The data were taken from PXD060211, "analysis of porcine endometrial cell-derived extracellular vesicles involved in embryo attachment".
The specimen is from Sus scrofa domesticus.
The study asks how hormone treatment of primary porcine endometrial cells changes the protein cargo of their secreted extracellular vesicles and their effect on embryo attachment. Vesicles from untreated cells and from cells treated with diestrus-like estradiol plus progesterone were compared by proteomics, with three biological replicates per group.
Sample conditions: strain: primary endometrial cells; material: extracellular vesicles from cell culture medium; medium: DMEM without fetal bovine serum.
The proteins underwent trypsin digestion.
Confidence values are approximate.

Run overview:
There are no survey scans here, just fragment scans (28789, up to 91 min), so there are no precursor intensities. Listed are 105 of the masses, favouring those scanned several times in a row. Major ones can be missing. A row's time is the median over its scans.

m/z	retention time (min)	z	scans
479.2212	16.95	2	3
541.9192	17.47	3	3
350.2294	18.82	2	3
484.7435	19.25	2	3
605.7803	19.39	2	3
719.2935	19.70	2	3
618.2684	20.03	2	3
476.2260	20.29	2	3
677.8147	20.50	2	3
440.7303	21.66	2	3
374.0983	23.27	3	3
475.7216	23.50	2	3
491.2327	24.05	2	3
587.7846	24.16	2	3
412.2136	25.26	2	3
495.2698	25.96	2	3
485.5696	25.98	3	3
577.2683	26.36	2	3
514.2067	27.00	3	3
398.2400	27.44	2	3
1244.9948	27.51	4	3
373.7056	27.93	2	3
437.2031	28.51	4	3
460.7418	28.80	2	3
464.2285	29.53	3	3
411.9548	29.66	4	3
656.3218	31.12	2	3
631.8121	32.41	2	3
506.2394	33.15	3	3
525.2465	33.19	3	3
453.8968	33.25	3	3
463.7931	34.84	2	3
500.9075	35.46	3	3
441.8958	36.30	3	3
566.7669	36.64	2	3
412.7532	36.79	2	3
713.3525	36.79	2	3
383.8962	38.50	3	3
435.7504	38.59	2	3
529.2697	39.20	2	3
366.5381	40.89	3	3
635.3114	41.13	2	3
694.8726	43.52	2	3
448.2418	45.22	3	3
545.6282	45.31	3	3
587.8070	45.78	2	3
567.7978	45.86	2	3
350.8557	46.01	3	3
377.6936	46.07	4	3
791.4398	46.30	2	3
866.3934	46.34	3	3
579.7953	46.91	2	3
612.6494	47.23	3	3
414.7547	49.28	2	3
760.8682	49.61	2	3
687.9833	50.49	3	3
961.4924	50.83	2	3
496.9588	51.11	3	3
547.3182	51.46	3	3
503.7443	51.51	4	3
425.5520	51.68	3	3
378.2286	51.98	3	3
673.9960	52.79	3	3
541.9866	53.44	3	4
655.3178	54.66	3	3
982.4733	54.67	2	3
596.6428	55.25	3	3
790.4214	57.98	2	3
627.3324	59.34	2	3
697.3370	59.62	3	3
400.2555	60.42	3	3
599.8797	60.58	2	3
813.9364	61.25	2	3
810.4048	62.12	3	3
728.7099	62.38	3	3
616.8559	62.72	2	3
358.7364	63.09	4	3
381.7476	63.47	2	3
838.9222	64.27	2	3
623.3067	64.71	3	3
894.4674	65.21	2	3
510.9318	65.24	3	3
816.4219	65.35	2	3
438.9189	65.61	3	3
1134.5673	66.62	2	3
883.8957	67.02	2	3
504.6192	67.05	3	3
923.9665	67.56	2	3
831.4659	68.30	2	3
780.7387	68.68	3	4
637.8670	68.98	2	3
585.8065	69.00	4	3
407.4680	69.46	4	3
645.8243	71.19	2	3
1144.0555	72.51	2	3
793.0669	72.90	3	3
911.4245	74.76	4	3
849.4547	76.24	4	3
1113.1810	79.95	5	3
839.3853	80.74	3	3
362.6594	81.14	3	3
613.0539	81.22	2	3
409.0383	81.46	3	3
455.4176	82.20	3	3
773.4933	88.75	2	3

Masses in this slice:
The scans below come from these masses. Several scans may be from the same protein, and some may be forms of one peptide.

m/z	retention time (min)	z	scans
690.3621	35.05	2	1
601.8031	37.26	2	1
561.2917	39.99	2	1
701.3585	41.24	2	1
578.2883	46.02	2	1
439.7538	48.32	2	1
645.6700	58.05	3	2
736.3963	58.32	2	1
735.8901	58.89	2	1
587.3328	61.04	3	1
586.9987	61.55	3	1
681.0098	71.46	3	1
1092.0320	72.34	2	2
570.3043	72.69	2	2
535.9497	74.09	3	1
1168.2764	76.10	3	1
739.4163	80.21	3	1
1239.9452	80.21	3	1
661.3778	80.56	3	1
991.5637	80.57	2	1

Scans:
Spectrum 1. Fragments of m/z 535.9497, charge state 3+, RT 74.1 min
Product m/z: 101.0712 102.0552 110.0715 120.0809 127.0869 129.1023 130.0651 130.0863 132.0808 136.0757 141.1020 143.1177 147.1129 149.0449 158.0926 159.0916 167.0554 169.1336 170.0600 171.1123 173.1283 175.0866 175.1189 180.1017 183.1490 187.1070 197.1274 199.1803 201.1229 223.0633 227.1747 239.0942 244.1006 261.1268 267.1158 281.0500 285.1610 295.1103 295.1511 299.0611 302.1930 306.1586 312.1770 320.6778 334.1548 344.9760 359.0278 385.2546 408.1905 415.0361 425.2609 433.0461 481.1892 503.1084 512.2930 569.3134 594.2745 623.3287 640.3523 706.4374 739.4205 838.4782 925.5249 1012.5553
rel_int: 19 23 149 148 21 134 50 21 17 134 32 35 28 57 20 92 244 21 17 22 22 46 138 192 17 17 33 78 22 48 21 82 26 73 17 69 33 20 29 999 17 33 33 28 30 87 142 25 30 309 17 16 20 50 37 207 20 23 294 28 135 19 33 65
Assignment: LM(+15.99)FWSSVVAGSLHR (90%)
Protein: Pro-epidermal growth factor (EGF, Q00968)
Ion assignments: 175.1189 = y1 | 312.1770 = y2 | 425.2609 = y3 | 512.2930 = y4 | 569.3134 = y5 | 285.1610 = y5++ | 640.3523 = y6 | 320.6778 = y6++ | 739.4205 = y7 | 925.5249 = y9 | 1012.5553 = y10 | 261.1268 = b2 | 408.1905 = b3 | 594.2745 = b4 | 158.0926 = y1-NH3 | 295.1511 = y2-NH3 | 623.3287 = y6-NH3 | 197.1274 = b2-CH4SO | 481.1892 = int M(+15.99)FW | 110.0715 = Imm-H | 120.0809 = Imm-F | 159.0916 = Imm-W

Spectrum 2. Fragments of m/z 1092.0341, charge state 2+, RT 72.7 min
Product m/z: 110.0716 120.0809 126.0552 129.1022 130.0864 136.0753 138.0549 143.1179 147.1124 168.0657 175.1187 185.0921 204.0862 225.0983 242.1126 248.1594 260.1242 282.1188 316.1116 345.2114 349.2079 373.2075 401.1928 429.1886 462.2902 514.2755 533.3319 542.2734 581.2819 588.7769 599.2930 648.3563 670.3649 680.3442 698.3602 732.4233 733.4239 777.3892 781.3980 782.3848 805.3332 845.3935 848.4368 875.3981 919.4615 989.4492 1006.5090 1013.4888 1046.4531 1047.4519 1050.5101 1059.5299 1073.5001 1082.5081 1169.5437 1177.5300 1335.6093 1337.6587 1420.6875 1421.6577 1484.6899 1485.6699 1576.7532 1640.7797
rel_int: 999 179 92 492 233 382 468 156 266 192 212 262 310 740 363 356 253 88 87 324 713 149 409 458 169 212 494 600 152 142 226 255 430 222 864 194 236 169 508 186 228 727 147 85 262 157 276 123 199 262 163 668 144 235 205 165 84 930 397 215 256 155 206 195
Assignment: HSGFLGVM(+15.99)PAYSAAEDALTTK at M+1 (99%)
Protein: Ketimine reductase mu-crystallin (CRYM, F1RPC8)
Ion assignments: 147.1124 = y1 | 248.1594 = y2 | 349.2079 = y3 | 462.2902 = y4 | 533.3319 = y5 | 648.3563 = y6 | 777.3892 = y7 | 848.4368 = y8 | 919.4615 = y9 | 1006.5090 = y10 | 1337.6587 = y13 | 1484.6899 = y14 | 1640.7797 = y16 | 225.0983 = b2 | 282.1188 = b3 | 429.1886 = b4 | 542.2734 = b5 | 599.2930 = b6 | 698.3602 = b7 | 845.3935 = b8 | 1013.4888 = b10 | 588.7769 = b11++ | 129.1022 = y1-H2O | 130.0864 = y1-NH3 | 1420.6875 = y14-CH4SO | 581.2819 = b6-H2O | 680.3442 = b7-H2O | 781.3980 = b8-CH4SO | 401.1928 = a4 | 514.2755 = a5 | 670.3649 = a7 | 1059.5299 = precursor-CH4SO++ | 1082.5081 = precursor-H2O++ | 316.1116 = int AED | 110.0716 = Imm-H | 120.0809 = Imm-F | 136.0753 = Imm-Y

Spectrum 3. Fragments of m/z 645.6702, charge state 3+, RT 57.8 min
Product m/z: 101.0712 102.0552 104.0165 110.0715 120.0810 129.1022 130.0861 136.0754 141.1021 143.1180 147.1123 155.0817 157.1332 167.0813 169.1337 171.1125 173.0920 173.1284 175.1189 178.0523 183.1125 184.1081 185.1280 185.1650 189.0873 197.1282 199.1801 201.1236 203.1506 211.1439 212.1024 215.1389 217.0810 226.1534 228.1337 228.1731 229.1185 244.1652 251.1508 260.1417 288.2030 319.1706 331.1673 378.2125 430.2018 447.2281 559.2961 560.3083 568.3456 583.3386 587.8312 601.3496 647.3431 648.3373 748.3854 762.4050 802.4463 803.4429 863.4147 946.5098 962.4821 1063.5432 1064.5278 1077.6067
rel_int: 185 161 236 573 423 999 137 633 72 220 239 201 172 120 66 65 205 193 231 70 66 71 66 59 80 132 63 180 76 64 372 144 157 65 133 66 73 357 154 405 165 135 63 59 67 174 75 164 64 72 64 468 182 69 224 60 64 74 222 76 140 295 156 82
Assignment: EAPNPIHLTVDTSLQSGR (99%)
Protein: Eukaryotic translation initiation factor 3 subunit F (EIF3F, A0A4X1SNM8)
Ion assignments: 175.1189 = y1 | 319.1706 = y3 | 447.2281 = y4 | 560.3083 = y5 | 647.3431 = y6 | 748.3854 = y7 | 863.4147 = y8 | 962.4821 = y9 | 1063.5432 = y10 | 762.4050 = y14++ | 430.2018 = y4-NH3 | 648.3373 = y12-H2O++ | 102.0552 = a1 | 173.0920 = a2 | 559.2961 = int PNPIH | 101.0712 = Imm-Q | 110.0715 = Imm-H

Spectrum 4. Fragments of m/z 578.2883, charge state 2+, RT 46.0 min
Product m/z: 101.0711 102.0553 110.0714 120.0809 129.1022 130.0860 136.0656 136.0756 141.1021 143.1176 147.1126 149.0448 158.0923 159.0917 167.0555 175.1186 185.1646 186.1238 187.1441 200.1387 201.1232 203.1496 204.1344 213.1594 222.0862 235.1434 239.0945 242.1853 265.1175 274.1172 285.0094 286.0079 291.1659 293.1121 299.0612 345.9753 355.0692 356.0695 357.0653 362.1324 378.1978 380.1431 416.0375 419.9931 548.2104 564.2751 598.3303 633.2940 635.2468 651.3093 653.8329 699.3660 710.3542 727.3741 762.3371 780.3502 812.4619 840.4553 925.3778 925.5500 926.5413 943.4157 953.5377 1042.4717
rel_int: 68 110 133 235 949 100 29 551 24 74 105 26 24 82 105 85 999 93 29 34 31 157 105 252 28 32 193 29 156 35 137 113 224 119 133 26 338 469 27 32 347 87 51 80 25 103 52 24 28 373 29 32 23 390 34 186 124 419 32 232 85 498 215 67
Assignment: LVYESWSSGK (99%)
Protein: Ketimine reductase mu-crystallin (CRYM, F1RPC8)
Ion assignments: 147.1126 = y1 | 204.1344 = y2 | 291.1659 = y3 | 378.1978 = y4 | 564.2751 = y5 | 651.3093 = y6 | 780.3502 = y7 | 943.4157 = y8 | 213.1594 = b2 | 129.1022 = y1-H2O | 130.0860 = y1-NH3 | 186.1238 = y2-H2O | 633.2940 = y6-H2O | 762.3371 = y7-H2O | 185.1646 = a2 | 265.1175 = int YE-CO | 274.1172 = int SW | 293.1121 = int YE | 362.1324 = int YES-H2O | 380.1431 = int YES | 102.0553 = Imm-E | 136.0756 = Imm-Y | 159.0917 = Imm-W

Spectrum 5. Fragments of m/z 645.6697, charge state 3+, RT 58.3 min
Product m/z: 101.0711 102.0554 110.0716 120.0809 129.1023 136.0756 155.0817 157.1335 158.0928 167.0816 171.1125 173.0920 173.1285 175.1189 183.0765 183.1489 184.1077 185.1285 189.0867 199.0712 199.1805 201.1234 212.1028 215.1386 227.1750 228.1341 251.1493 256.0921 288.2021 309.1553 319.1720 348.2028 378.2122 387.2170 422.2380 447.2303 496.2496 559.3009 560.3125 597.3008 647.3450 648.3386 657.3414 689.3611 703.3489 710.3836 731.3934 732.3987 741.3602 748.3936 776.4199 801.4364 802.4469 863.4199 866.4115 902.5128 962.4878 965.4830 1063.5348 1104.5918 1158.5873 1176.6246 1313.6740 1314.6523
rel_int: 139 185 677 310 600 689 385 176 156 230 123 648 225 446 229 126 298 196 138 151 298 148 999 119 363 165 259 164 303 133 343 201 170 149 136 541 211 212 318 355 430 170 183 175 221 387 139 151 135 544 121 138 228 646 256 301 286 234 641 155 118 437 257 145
Same precursor as scan 3. The peaks in common include scan 3's y3, y4, y5, y6, y7, y8, y9 and y10.
Assignment: EAPNPIHLTVDTSLQSGR (99%)
Protein: Eukaryotic translation initiation factor 3 subunit F (EIF3F, A0A4X1SNM8)
Ion assignments: 175.1189 = y1 | 319.1720 = y3 | 447.2303 = y4 | 560.3125 = y5 | 647.3450 = y6 | 748.3936 = y7 | 863.4199 = y8 | 962.4878 = y9 | 1063.5348 = y10 | 1176.6246 = y11 | 1313.6740 = y12 | 657.3414 = y12++ | 158.0928 = y1-NH3 | 648.3386 = y12-H2O++ | 183.0765 = b2-H2O | 741.3602 = b7-H2O | 102.0554 = a1 | 173.0920 = a2 | 309.1553 = int PNP | 348.2028 = int PIH | 422.2380 = int PNPI | 559.3009 = int PNPIH | 101.0711 = Imm-Q | 110.0716 = Imm-H

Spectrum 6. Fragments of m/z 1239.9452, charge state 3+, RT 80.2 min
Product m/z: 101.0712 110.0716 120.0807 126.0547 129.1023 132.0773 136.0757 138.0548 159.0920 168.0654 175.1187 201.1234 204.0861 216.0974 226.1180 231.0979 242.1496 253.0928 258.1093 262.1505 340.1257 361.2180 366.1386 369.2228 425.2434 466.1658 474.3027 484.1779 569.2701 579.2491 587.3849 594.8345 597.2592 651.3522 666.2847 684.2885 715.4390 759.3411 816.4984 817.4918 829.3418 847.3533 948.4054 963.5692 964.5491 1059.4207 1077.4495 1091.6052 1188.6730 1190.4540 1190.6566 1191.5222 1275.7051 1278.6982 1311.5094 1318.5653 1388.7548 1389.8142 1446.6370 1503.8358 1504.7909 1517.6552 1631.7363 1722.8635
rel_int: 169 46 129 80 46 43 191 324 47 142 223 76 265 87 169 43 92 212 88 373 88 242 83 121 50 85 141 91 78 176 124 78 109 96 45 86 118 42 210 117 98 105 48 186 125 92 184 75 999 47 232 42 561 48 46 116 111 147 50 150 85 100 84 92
Assignment: DHSGSISYTELQQALSQM(+15.99)GYNLSPQFTQLLVSR at M+3 (70%); else DHSGSISYTELQQALSQM(+15.99)GYN(+0.98)LSPQFTQLLVSR at M+2 (30%)
Deamidation and a 13C precursor both add about 1 Da.
Protein: Peflin (A0A8D0SKK6)
Ion assignments for the leading candidate: 175.1187 = y1 | 262.1505 = y2 | 361.2180 = y3 | 474.3027 = y4 | 587.3849 = y5 | 715.4390 = y6 | 816.4984 = y7 | 963.5692 = y8 | 1091.6052 = y9 | 1188.6730 = y10 | 594.8345 = y10++ | 1275.7051 = y11 | 253.0928 = b2 | 340.1257 = b3 | 484.1779 = b5 | 597.2592 = b6 | 684.2885 = b7 | 847.3533 = b8 | 948.4054 = b9 | 1077.4495 = b10 | 1318.5653 = b12 | 1446.6370 = b13 | 759.3411 = b14++ | 1722.8635 = y31-H2O++ | 466.1658 = b5-H2O | 579.2491 = b6-H2O | 666.2847 = b7-H2O | 829.3418 = b8-H2O | 1059.4207 = b10-H2O | 569.2701 = a6 | 201.1234 = int SI | 216.0974 = int SQ | 226.1180 = int PQ | 231.0979 = int TE | 242.1496 = int LQ | 101.0712 = Imm-Q | 110.0716 = Imm-H | 120.0807 = Imm-F | 136.0757 = Imm-Y

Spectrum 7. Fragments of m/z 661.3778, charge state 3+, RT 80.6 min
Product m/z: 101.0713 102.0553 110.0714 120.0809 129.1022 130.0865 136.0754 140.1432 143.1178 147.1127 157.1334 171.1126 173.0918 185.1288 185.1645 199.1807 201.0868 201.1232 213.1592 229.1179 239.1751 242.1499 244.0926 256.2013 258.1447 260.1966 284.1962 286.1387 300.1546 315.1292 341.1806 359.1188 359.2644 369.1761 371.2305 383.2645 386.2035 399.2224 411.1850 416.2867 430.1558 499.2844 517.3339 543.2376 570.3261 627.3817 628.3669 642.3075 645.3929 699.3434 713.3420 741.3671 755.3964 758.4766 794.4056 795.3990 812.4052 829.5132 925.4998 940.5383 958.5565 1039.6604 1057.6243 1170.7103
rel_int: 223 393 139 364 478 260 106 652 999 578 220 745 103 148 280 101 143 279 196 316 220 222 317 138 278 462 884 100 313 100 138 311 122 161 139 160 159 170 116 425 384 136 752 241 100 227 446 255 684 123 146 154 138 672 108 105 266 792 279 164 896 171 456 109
Assignment: GLLVDQDALVEALQTGVIK (99%)
Protein: Glyoxylate reductase/hydroxypyruvate reductase (LOC100157017, A0A8D0IXD5)
Ion assignments: 147.1127 = y1 | 260.1966 = y2 | 359.2644 = y3 | 416.2867 = y4 | 517.3339 = y5 | 645.3929 = y6 | 758.4766 = y7 | 829.5132 = y8 | 958.5565 = y9 | 1057.6243 = y10 | 1170.7103 = y11 | 171.1126 = b2 | 284.1962 = b3 | 383.2645 = b4 | 925.4998 = b9 | 129.1022 = y1-H2O | 130.0865 = y1-NH3 | 627.3817 = y6-H2O | 628.3669 = y6-NH3 | 371.2305 = y7-NH3++ | 940.5383 = y9-H2O | 794.4056 = b8-H2O | 143.1178 = a2 | 256.2013 = a3 | 157.1334 = int AL-CO | 173.0918 = int EA-CO | 185.1288 = int AL | 185.1645 = int LV-CO | 201.0868 = int EA | 201.1232 = int VE-CO | 213.1592 = int LV | 229.1179 = int VE | 242.1499 = int LQ | 244.0926 = int DQ | 258.1447 = int TGV | 300.1546 = int DAL | 315.1292 = int QDA | 359.1188 = int DQD | 386.2035 = int QTGV | 399.2224 = int DALV | 430.1558 = int DQDA | 101.0713 = Imm-Q | 102.0553 = Imm-E

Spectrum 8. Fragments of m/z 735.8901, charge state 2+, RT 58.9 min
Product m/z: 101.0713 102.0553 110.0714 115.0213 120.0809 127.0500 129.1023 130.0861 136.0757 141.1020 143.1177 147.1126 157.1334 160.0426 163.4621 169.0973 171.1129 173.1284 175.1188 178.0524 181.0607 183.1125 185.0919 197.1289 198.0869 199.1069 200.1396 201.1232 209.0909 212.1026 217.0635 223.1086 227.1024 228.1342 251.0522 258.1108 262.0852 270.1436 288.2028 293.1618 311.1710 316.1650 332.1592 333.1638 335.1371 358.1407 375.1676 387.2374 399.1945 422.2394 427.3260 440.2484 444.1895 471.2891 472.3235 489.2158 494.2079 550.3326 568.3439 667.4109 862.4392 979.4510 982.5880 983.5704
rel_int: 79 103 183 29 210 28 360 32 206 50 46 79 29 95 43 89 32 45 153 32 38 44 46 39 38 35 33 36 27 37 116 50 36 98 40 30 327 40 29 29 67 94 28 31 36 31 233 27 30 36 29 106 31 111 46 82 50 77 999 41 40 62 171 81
Assignment: M(+15.99)NLNPAFVPPGGIK (80%)
Protein: Pro-epidermal growth factor (EGF, Q00968), if the peptide is right
Ion assignments: 147.1126 = y1 | 471.2891 = y5 | 568.3439 = y6 | 667.4109 = y7 | 262.0852 = b2 | 375.1676 = b3 | 489.2158 = b4 | 129.1023 = y1-H2O | 130.0861 = y1-NH3 | 198.0869 = b2-CH4SO | 311.1710 = b3-CH4SO | 358.1407 = b3-NH3 | 141.1020 = int PA-CO | 143.1177 = int GI-CO | 169.0973 = int PA | 171.1129 = int GI | 197.1289 = int VP | 200.1396 = int NL-CO | 212.1026 = int NP | 228.1342 = int NL | 316.1650 = int PAF | 422.2394 = int PPGGI | 120.0809 = Imm-F

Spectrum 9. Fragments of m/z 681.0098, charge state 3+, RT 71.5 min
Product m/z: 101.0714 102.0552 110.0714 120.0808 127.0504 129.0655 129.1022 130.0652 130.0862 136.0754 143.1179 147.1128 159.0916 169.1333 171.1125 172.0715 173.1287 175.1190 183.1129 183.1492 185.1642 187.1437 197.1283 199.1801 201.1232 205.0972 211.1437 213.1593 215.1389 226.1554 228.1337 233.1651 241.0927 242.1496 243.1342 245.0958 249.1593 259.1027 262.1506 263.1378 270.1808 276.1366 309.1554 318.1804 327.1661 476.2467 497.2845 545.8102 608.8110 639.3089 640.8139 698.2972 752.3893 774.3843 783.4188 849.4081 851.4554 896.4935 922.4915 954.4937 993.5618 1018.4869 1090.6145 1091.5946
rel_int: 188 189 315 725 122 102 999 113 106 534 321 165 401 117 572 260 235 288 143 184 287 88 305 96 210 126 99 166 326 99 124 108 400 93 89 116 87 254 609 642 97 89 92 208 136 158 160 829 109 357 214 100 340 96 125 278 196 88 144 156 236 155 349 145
Assignment: ELDDELM(+15.99)KQAVLYVDSR at M+1 (98%)
Protein: Ketimine reductase mu-crystallin (CRYM, F1RPC8)
Ion assignments: 175.1190 = y1 | 262.1506 = y2 | 476.2467 = y4 | 639.3089 = y5 | 752.3893 = y6 | 851.4554 = y7 | 922.4915 = y8 | 243.1342 = b2 | 102.0552 = a1 | 215.1389 = a2 | 101.0714 = Imm-Q | 136.0754 = Imm-Y

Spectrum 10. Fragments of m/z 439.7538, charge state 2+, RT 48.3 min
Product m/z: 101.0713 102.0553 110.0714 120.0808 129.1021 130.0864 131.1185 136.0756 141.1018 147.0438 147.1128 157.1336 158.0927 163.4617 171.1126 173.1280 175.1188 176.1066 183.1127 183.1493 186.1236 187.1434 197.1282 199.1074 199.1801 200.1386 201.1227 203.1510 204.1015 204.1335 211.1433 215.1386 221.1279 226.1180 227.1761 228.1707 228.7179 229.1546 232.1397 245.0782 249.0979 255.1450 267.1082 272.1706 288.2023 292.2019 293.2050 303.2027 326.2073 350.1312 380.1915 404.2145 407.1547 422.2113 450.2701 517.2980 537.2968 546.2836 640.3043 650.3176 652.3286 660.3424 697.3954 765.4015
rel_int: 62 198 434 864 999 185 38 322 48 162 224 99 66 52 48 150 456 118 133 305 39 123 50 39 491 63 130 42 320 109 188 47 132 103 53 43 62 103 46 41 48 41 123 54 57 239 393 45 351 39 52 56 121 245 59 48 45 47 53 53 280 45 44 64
Assignment: LIDSFGVK (99%)
Protein: Glyoxylate reductase/hydroxypyruvate reductase (LOC100157017, A0A8D0IXD5)
Ion assignments: 147.1128 = y1 | 303.2027 = y3 | 450.2701 = y4 | 537.2968 = y5 | 652.3286 = y6 | 765.4015 = y7 | 227.1761 = b2 | 129.1021 = y1-H2O | 130.0864 = y1-NH3 | 228.1707 = y2-H2O | 229.1546 = y2-NH3 | 199.1801 = a2 | 350.1312 = int DSF | 407.1547 = int DSFG | 120.0808 = Imm-F

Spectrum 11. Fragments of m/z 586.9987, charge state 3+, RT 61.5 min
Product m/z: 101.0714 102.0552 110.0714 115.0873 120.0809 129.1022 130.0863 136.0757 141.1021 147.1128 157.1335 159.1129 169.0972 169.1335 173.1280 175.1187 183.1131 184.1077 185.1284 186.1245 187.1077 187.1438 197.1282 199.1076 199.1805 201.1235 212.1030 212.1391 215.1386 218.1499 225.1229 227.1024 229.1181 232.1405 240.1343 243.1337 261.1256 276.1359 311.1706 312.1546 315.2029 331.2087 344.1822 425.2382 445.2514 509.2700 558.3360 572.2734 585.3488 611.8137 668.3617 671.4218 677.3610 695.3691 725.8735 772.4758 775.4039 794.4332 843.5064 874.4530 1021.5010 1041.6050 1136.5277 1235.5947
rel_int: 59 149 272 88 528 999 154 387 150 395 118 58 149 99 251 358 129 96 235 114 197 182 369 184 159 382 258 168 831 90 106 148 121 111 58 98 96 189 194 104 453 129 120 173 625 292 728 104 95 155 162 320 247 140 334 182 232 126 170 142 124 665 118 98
Assignment: ELSLM(+15.99)KPTATLINVGR (99%)
Protein: Glyoxylate reductase/hydroxypyruvate reductase (LOC100157017, A0A8D0IXD5)
Ion assignments: 175.1187 = y1 | 232.1405 = y2 | 331.2087 = y3 | 445.2514 = y4 | 558.3360 = y5 | 671.4218 = y6 | 843.5064 = y8 | 1041.6050 = y10 | 585.3488 = y11++ | 243.1337 = b2 | 225.1229 = b2-H2O | 312.1546 = b3-H2O | 425.2382 = b4-H2O | 572.2734 = b5-H2O | 102.0552 = a1 | 215.1386 = a2

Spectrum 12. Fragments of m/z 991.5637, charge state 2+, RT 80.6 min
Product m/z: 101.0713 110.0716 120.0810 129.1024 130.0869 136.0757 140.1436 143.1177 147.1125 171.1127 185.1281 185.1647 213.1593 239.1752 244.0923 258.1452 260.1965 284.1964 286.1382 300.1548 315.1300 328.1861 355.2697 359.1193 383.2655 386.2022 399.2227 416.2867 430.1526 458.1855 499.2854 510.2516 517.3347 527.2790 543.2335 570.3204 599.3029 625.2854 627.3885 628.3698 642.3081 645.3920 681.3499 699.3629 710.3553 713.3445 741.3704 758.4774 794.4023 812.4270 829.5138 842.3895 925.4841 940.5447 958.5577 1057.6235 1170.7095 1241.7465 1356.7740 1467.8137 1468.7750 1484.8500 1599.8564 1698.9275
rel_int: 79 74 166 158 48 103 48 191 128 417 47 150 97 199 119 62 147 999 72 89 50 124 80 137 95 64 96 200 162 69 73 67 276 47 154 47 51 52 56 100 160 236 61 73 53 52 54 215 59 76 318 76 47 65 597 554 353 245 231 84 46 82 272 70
Same neutral mass as scan 7, in a different charge state and at about the same time. Shared peaks include scan 7's y4, y5, y6, y7, y8, y9, y10 and y11.
Assignment: GLLVDQDALVEALQTGVIK (99%)
Protein: Glyoxylate reductase/hydroxypyruvate reductase (LOC100157017, A0A8D0IXD5)
Ion assignments: 147.1125 = y1 | 260.1965 = y2 | 416.2867 = y4 | 517.3347 = y5 | 645.3920 = y6 | 758.4774 = y7 | 829.5138 = y8 | 958.5577 = y9 | 1057.6235 = y10 | 1170.7095 = y11 | 1241.7465 = y12 | 1356.7740 = y13 | 1599.8564 = y15 | 1698.9275 = y16 | 171.1127 = b2 | 284.1964 = b3 | 383.2655 = b4 | 741.3704 = b7 | 129.1024 = y1-H2O | 130.0869 = y1-NH3 | 627.3885 = y6-H2O | 628.3698 = y6-NH3 | 940.5447 = y9-H2O | 1467.8137 = y14-NH3 | 794.4023 = b8-H2O | 143.1177 = a2 | 355.2697 = a4 | 185.1281 = int AL | 185.1647 = int LV-CO | 213.1593 = int LV | 244.0923 = int DQ | 258.1452 = int TGV | 300.1548 = int DAL | 315.1300 = int QDA | 328.1861 = int LVD | 359.1193 = int DQD | 386.2022 = int QTGV | 399.2227 = int DALV | 458.1855 = int VDQD | 101.0713 = Imm-Q

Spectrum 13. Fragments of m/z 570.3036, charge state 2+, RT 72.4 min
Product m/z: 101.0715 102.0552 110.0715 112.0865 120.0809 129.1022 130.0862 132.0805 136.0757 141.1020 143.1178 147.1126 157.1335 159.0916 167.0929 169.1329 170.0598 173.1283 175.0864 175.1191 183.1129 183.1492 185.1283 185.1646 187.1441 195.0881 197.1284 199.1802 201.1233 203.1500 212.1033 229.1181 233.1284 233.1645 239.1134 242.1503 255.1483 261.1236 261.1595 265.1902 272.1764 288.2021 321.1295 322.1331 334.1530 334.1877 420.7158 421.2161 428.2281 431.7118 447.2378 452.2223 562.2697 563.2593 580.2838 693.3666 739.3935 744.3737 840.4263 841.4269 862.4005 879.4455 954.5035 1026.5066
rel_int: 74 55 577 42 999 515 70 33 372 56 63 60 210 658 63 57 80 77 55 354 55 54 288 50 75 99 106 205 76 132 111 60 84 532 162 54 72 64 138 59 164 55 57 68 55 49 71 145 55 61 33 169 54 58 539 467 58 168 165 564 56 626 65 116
Assignment: LFWIQYNR (99%)
Protein: Pro-epidermal growth factor (EGF, Q00968)
Ion assignments: 175.1191 = y1 | 452.2223 = y3 | 580.2838 = y4 | 693.3666 = y5 | 879.4455 = y6 | 1026.5066 = y7 | 261.1595 = b2 | 447.2378 = b3 | 562.2697 = y4-H2O | 563.2593 = y4-NH3 | 431.7118 = y6-NH3++ | 233.1645 = a2 | 242.1503 = int IQ | 334.1530 = int FW | 428.2281 = int WIQ | 101.0715 = Imm-Q | 112.0865 = Imm-R-NH3 | 120.0809 = Imm-F | 136.0757 = Imm-Y | 159.0916 = Imm-W

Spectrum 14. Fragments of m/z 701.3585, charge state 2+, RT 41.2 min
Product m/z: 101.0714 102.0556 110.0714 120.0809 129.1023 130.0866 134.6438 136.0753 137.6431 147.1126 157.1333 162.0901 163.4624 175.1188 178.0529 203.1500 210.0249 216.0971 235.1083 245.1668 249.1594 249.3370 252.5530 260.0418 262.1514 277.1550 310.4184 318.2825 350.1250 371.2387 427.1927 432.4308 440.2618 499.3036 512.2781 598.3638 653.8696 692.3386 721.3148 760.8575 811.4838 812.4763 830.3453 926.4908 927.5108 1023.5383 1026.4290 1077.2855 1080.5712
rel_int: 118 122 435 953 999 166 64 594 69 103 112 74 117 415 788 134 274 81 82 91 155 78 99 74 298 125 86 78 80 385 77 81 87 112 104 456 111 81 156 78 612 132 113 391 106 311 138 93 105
Assignment: FSSGPDGGVVQPVR (99%)
Protein: Ketimine reductase mu-crystallin (CRYM, F1RPC8)
Ion assignments: 175.1188 = y1 | 371.2387 = y3 | 499.3036 = y4 | 598.3638 = y5 | 811.4838 = y8 | 926.4908 = y9 | 1023.5383 = y10 | 512.2781 = y10++ | 1080.5712 = y11 | 235.1083 = b2 | 101.0714 = Imm-Q | 120.0809 = Imm-F

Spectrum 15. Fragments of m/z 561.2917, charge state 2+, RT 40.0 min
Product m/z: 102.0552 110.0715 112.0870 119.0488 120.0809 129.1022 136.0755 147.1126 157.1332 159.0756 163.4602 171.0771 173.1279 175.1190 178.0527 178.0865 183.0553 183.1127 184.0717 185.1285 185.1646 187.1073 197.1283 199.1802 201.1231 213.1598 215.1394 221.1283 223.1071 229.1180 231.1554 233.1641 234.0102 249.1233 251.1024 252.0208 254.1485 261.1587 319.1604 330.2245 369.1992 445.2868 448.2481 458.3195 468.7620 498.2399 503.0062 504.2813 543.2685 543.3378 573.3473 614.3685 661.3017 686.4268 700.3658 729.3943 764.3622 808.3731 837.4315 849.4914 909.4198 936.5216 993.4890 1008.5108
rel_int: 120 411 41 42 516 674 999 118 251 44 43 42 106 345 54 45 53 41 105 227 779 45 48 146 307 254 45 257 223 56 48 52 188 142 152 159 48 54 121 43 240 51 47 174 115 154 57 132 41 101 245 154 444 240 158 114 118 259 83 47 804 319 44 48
Assignment: LVTFYEGHR (99%)
Protein: Ketimine reductase mu-crystallin (CRYM, F1RPC8)
Ion assignments: 175.1190 = y1 | 369.1992 = y3 | 498.2399 = y4 | 661.3017 = y5 | 808.3731 = y6 | 909.4198 = y7 | 213.1598 = b2 | 185.1646 = a2 | 173.1279 = int VT-CO | 183.1127 = int VT-H2O | 201.1231 = int VT | 221.1283 = int TF-CO | 249.1233 = int TF | 102.0552 = Imm-E | 110.0715 = Imm-H | 112.0870 = Imm-R-NH3 | 120.0809 = Imm-F | 136.0755 = Imm-Y

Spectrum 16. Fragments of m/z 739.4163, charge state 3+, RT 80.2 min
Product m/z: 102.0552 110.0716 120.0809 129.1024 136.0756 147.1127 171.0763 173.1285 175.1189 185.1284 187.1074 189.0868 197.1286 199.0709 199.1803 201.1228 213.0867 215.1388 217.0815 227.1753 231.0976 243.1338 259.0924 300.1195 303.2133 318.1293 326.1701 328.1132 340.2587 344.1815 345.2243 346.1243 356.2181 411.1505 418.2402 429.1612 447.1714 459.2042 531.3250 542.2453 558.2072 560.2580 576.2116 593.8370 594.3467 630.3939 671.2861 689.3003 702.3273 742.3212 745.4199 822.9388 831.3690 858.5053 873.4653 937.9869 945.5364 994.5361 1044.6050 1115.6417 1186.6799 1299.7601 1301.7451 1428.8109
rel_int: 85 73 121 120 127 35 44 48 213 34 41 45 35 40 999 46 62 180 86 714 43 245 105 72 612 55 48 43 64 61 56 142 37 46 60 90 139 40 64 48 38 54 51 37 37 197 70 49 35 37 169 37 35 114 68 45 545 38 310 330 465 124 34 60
Assignment: LLLETSEEIAAVSLDVLDKR at M+2 (99%)
Protein: Pro-epidermal growth factor (EGF, Q00968)
Ion assignments: 175.1189 = y1 | 303.2133 = y2 | 418.2402 = y3 | 531.3250 = y4 | 630.3939 = y5 | 745.4199 = y6 | 858.5053 = y7 | 945.5364 = y8 | 1044.6050 = y9 | 1115.6417 = y10 | 1186.6799 = y11 | 593.8370 = y11++ | 1299.7601 = y12 | 1428.8109 = y13 | 822.9388 = y15++ | 873.4653 = y16++ | 937.9869 = y17++ | 994.5361 = y18++ | 227.1753 = b2 | 340.2587 = b3 | 199.1803 = a2 | 171.0763 = int TS-H2O | 173.1285 = int SL-CO | 185.1284 = int IA | 187.1074 = int VS | 189.0868 = int TS | 199.0709 = int SE-H2O | 201.1228 = int SL | 213.0867 = int ET-H2O | 215.1388 = int LE-CO | 217.0815 = int SE | 231.0976 = int ET | 243.1338 = int LE | 259.0924 = int EE | 300.1195 = int ETS-H2O | 318.1293 = int ETS | 326.1701 = int LET-H2O | 328.1132 = int SEE-H2O | 344.1815 = int LET | 346.1243 = int SEE | 356.2181 = int LLE | 447.1714 = int ETSE | 102.0552 = Imm-E

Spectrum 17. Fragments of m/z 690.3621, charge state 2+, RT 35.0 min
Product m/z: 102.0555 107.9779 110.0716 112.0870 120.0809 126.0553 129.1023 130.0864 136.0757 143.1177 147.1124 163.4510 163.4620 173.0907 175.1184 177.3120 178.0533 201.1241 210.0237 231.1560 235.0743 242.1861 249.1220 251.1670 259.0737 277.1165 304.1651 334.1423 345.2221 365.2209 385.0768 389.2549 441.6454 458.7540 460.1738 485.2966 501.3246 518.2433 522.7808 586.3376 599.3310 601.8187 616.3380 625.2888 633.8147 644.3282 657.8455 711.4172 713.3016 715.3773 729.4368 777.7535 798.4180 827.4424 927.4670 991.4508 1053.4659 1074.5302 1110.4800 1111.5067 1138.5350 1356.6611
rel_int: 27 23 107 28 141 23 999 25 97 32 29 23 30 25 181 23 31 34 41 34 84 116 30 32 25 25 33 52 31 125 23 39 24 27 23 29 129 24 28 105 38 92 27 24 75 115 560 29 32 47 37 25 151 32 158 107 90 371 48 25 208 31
Assignment: no reliable match

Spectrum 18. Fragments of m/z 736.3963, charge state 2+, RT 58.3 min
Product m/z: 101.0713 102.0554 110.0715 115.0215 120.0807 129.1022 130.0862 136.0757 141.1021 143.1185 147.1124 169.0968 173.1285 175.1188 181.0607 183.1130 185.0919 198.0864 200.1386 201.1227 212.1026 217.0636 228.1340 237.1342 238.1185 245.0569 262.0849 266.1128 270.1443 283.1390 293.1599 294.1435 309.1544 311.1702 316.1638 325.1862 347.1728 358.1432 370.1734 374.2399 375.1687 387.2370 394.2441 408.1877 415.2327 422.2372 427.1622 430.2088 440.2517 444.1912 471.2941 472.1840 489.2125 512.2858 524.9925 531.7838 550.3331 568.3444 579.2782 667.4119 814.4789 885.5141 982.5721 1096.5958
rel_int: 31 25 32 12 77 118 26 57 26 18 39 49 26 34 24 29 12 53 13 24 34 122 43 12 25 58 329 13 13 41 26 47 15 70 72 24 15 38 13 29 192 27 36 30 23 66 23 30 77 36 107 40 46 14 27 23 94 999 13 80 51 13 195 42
Assignment: M(+15.99)NLNPAFVPPGGIK at M+1 (99%)
Protein: Pro-epidermal growth factor (EGF, Q00968)
Ion assignments: 147.1124 = y1 | 374.2399 = y4 | 471.2941 = y5 | 568.3444 = y6 | 667.4119 = y7 | 814.4789 = y8 | 885.5141 = y9 | 982.5721 = y10 | 262.0849 = b2 | 375.1687 = b3 | 489.2125 = b4 | 129.1022 = y1-H2O | 130.0862 = y1-NH3 | 198.0864 = b2-CH4SO | 245.0569 = b2-NH3 | 311.1702 = b3-CH4SO | 358.1432 = b3-NH3 | 472.1840 = b4-NH3 | 347.1728 = a3 | 141.1021 = int PA-CO | 169.0968 = int PA | 200.1386 = int NL-CO | 212.1026 = int NP | 228.1340 = int NL | 283.1390 = int NPA | 309.1544 = int PPGG | 316.1638 = int PAF | 325.1862 = int LNP | 415.2327 = int PAFV | 422.2372 = int PPGGI | 430.2088 = int NPAF | 512.2858 = int PAFVP | 120.0807 = Imm-F

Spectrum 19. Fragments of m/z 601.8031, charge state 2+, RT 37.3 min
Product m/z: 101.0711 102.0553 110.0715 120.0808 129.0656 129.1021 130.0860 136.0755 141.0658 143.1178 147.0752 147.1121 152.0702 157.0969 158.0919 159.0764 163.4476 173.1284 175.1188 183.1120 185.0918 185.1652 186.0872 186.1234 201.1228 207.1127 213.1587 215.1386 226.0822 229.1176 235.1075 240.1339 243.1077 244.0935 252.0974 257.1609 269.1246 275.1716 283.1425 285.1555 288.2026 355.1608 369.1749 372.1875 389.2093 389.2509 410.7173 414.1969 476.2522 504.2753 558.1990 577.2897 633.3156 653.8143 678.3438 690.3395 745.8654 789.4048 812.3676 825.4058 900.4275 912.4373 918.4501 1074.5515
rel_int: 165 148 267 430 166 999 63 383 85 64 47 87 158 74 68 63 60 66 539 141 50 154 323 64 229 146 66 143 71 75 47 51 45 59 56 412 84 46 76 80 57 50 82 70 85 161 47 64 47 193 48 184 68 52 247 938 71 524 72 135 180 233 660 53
Assignment: AGGVEVGEDTIR (99%)
Protein: Heparan-sulfate 6-O-sulfotransferase (HS6ST1, A0A4X1VT03)
Ion assignments: 175.1188 = y1 | 288.2026 = y2 | 389.2509 = y3 | 504.2753 = y4 | 633.3156 = y5 | 690.3395 = y6 | 789.4048 = y7 | 918.4501 = y8 | 1074.5515 = y10 | 129.0656 = b2 | 186.0872 = b3 | 285.1555 = b4 | 414.1969 = b5 | 101.0711 = a2 | 158.0919 = a3 | 257.1609 = a4 | 102.0553 = Imm-E

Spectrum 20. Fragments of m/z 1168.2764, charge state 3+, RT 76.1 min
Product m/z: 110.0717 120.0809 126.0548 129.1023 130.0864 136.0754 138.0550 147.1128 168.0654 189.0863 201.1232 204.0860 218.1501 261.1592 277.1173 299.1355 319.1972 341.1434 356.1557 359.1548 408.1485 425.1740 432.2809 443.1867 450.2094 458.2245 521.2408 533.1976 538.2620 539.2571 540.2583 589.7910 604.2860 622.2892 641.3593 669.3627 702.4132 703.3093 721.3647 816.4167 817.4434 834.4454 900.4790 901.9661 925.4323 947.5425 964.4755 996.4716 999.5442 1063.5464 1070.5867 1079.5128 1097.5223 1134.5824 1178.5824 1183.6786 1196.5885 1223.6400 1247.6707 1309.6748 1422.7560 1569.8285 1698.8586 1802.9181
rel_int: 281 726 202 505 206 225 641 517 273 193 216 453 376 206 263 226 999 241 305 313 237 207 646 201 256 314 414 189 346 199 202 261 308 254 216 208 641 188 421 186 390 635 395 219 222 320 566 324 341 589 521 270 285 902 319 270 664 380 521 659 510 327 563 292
Assignment: STSTVPSHQATVLLFEPSNGSLLAVM(+15.99)DGNVITAK at M+2 (98%)
Protein: Ketimine reductase mu-crystallin (CRYM, F1RPC8)
Ion assignments: 147.1128 = y1 | 218.1501 = y2 | 319.1972 = y3 | 432.2809 = y4 | 702.4132 = y7 | 817.4434 = y8 | 964.4755 = y9 | 1063.5464 = y10 | 1134.5824 = y11 | 1247.6707 = y12 | 1802.9181 = y18 | 901.9661 = y18++ | 189.0863 = b2 | 925.4323 = b9 | 996.4716 = b10 | 1097.5223 = b11 | 1196.5885 = b12 | 1309.6748 = b13 | 1422.7560 = b14 | 1569.8285 = b15 | 1698.8586 = b16 | 129.1023 = y1-H2O | 130.0864 = y1-NH3 | 201.1232 = y2-NH3 | 900.4790 = y9-CH4SO | 999.5442 = y10-CH4SO | 1070.5867 = y11-CH4SO | 359.1548 = b4-H2O | 458.2245 = b5-H2O | 1079.5128 = b11-H2O | 540.2583 = b11-H2O++ | 1178.5824 = b12-H2O | 589.7910 = b12-H2O++ | 261.1592 = int LF | 277.1173 = int FE | 299.1355 = int PSN | 356.1557 = int PSNG | 443.1867 = int PSNGS | 450.2094 = int PSHQ | 622.2892 = int PSHQAT | 110.0717 = Imm-H | 120.0809 = Imm-F

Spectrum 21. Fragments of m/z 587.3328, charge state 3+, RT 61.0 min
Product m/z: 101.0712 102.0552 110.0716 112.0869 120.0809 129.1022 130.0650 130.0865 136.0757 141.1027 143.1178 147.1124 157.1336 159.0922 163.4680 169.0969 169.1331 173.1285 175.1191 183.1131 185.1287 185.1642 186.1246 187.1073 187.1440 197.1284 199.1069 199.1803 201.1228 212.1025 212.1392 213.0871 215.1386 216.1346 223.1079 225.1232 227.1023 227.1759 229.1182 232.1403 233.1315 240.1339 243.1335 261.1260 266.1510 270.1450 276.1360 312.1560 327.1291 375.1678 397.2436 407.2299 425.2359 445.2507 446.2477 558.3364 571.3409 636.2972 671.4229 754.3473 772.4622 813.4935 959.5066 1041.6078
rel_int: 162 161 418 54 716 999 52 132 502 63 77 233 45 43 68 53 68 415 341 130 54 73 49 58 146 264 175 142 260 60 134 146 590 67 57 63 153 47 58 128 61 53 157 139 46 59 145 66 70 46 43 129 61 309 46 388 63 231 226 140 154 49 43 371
Assignment: ELSLM(+15.99)KPTATLINVGR at M+1 (99%)
Protein: Glyoxylate reductase/hydroxypyruvate reductase (LOC100157017, A0A8D0IXD5)
Ion assignments: 175.1191 = y1 | 232.1403 = y2 | 445.2507 = y4 | 558.3364 = y5 | 671.4229 = y6 | 772.4622 = y7 | 1041.6078 = y10 | 243.1335 = b2 | 225.1232 = b2-H2O | 312.1560 = b3-H2O | 425.2359 = b4-H2O | 102.0552 = a1 | 215.1386 = a2 | 270.1450 = int PTA | 112.0869 = Imm-R-NH3

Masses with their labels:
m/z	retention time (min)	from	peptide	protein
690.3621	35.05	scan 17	unknown	-
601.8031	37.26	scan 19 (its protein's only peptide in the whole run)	AGGVEVGEDTIR	HS6ST1 (rests on one peptide)
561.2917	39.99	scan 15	LVTFYEGHR	CRYM
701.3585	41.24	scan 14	FSSGPDGGVVQPVR	CRYM
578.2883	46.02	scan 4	LVYESWSSGK	CRYM
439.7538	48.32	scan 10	LIDSFGVK	Glyoxylate reductase/hydroxypyruvate reductase (A0A8D0IXD5)
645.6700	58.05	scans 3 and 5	EAPNPIHLTVDTSLQSGR	EIF3F
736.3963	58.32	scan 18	M(+15.99)NLNPAFVPPGGIK at M+1	EGF
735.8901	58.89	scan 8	M(+15.99)NLNPAFVPPGGIK (uncertain)	EGF, if the peptide is right
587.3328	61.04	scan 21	ELSLM(+15.99)KPTATLINVGR at M+1	Glyoxylate reductase/hydroxypyruvate reductase (A0A8D0IXD5)
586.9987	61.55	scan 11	ELSLM(+15.99)KPTATLINVGR	Glyoxylate reductase/hydroxypyruvate reductase (A0A8D0IXD5)
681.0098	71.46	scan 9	ELDDELM(+15.99)KQAVLYVDSR at M+1	CRYM
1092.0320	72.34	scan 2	HSGFLGVM(+15.99)PAYSAAEDALTTK at M+1	CRYM
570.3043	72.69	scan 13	LFWIQYNR	EGF
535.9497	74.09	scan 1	LM(+15.99)FWSSVVAGSLHR	EGF
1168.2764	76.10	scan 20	STSTVPSHQATVLLFEPSNGSLLAVM(+15.99)DGNVITAK at M+2	CRYM
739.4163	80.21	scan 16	LLLETSEEIAAVSLDVLDKR at M+2	EGF
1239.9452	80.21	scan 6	DHSGSISYTELQQALSQM(+15.99)GYNLSPQFTQLLVSR at M+3 (uncertain)	Peflin (A0A8D0SKK6)
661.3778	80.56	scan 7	GLLVDQDALVEALQTGVIK	Glyoxylate reductase/hydroxypyruvate reductase (A0A8D0IXD5)
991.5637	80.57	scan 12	GLLVDQDALVEALQTGVIK	Glyoxylate reductase/hydroxypyruvate reductase (A0A8D0IXD5)

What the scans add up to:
- Scans 1, 13, 16 and 18: 4 peptides of Pro-epidermal growth factor (EGF, Q00968). These scans cover residues 171-184, 194-221 and 283-296 of its 1214 residues. Scan 8 may belong here too.
- Scans 2, 4, 9, 14, 15 and 20: 6 peptides of Ketimine reductase mu-crystallin (CRYM, F1RPC8). These scans cover residues 34-47, 55-118, 235-251 and 305-314 of its 314 residues.
- Scans 7, 10, 11, 12 and 21: 3 peptides of Glyoxylate reductase/hydroxypyruvate reductase (LOC100157017, A0A8D0IXD5). These scans cover residues 109-116 and 247-281 of its 346 residues.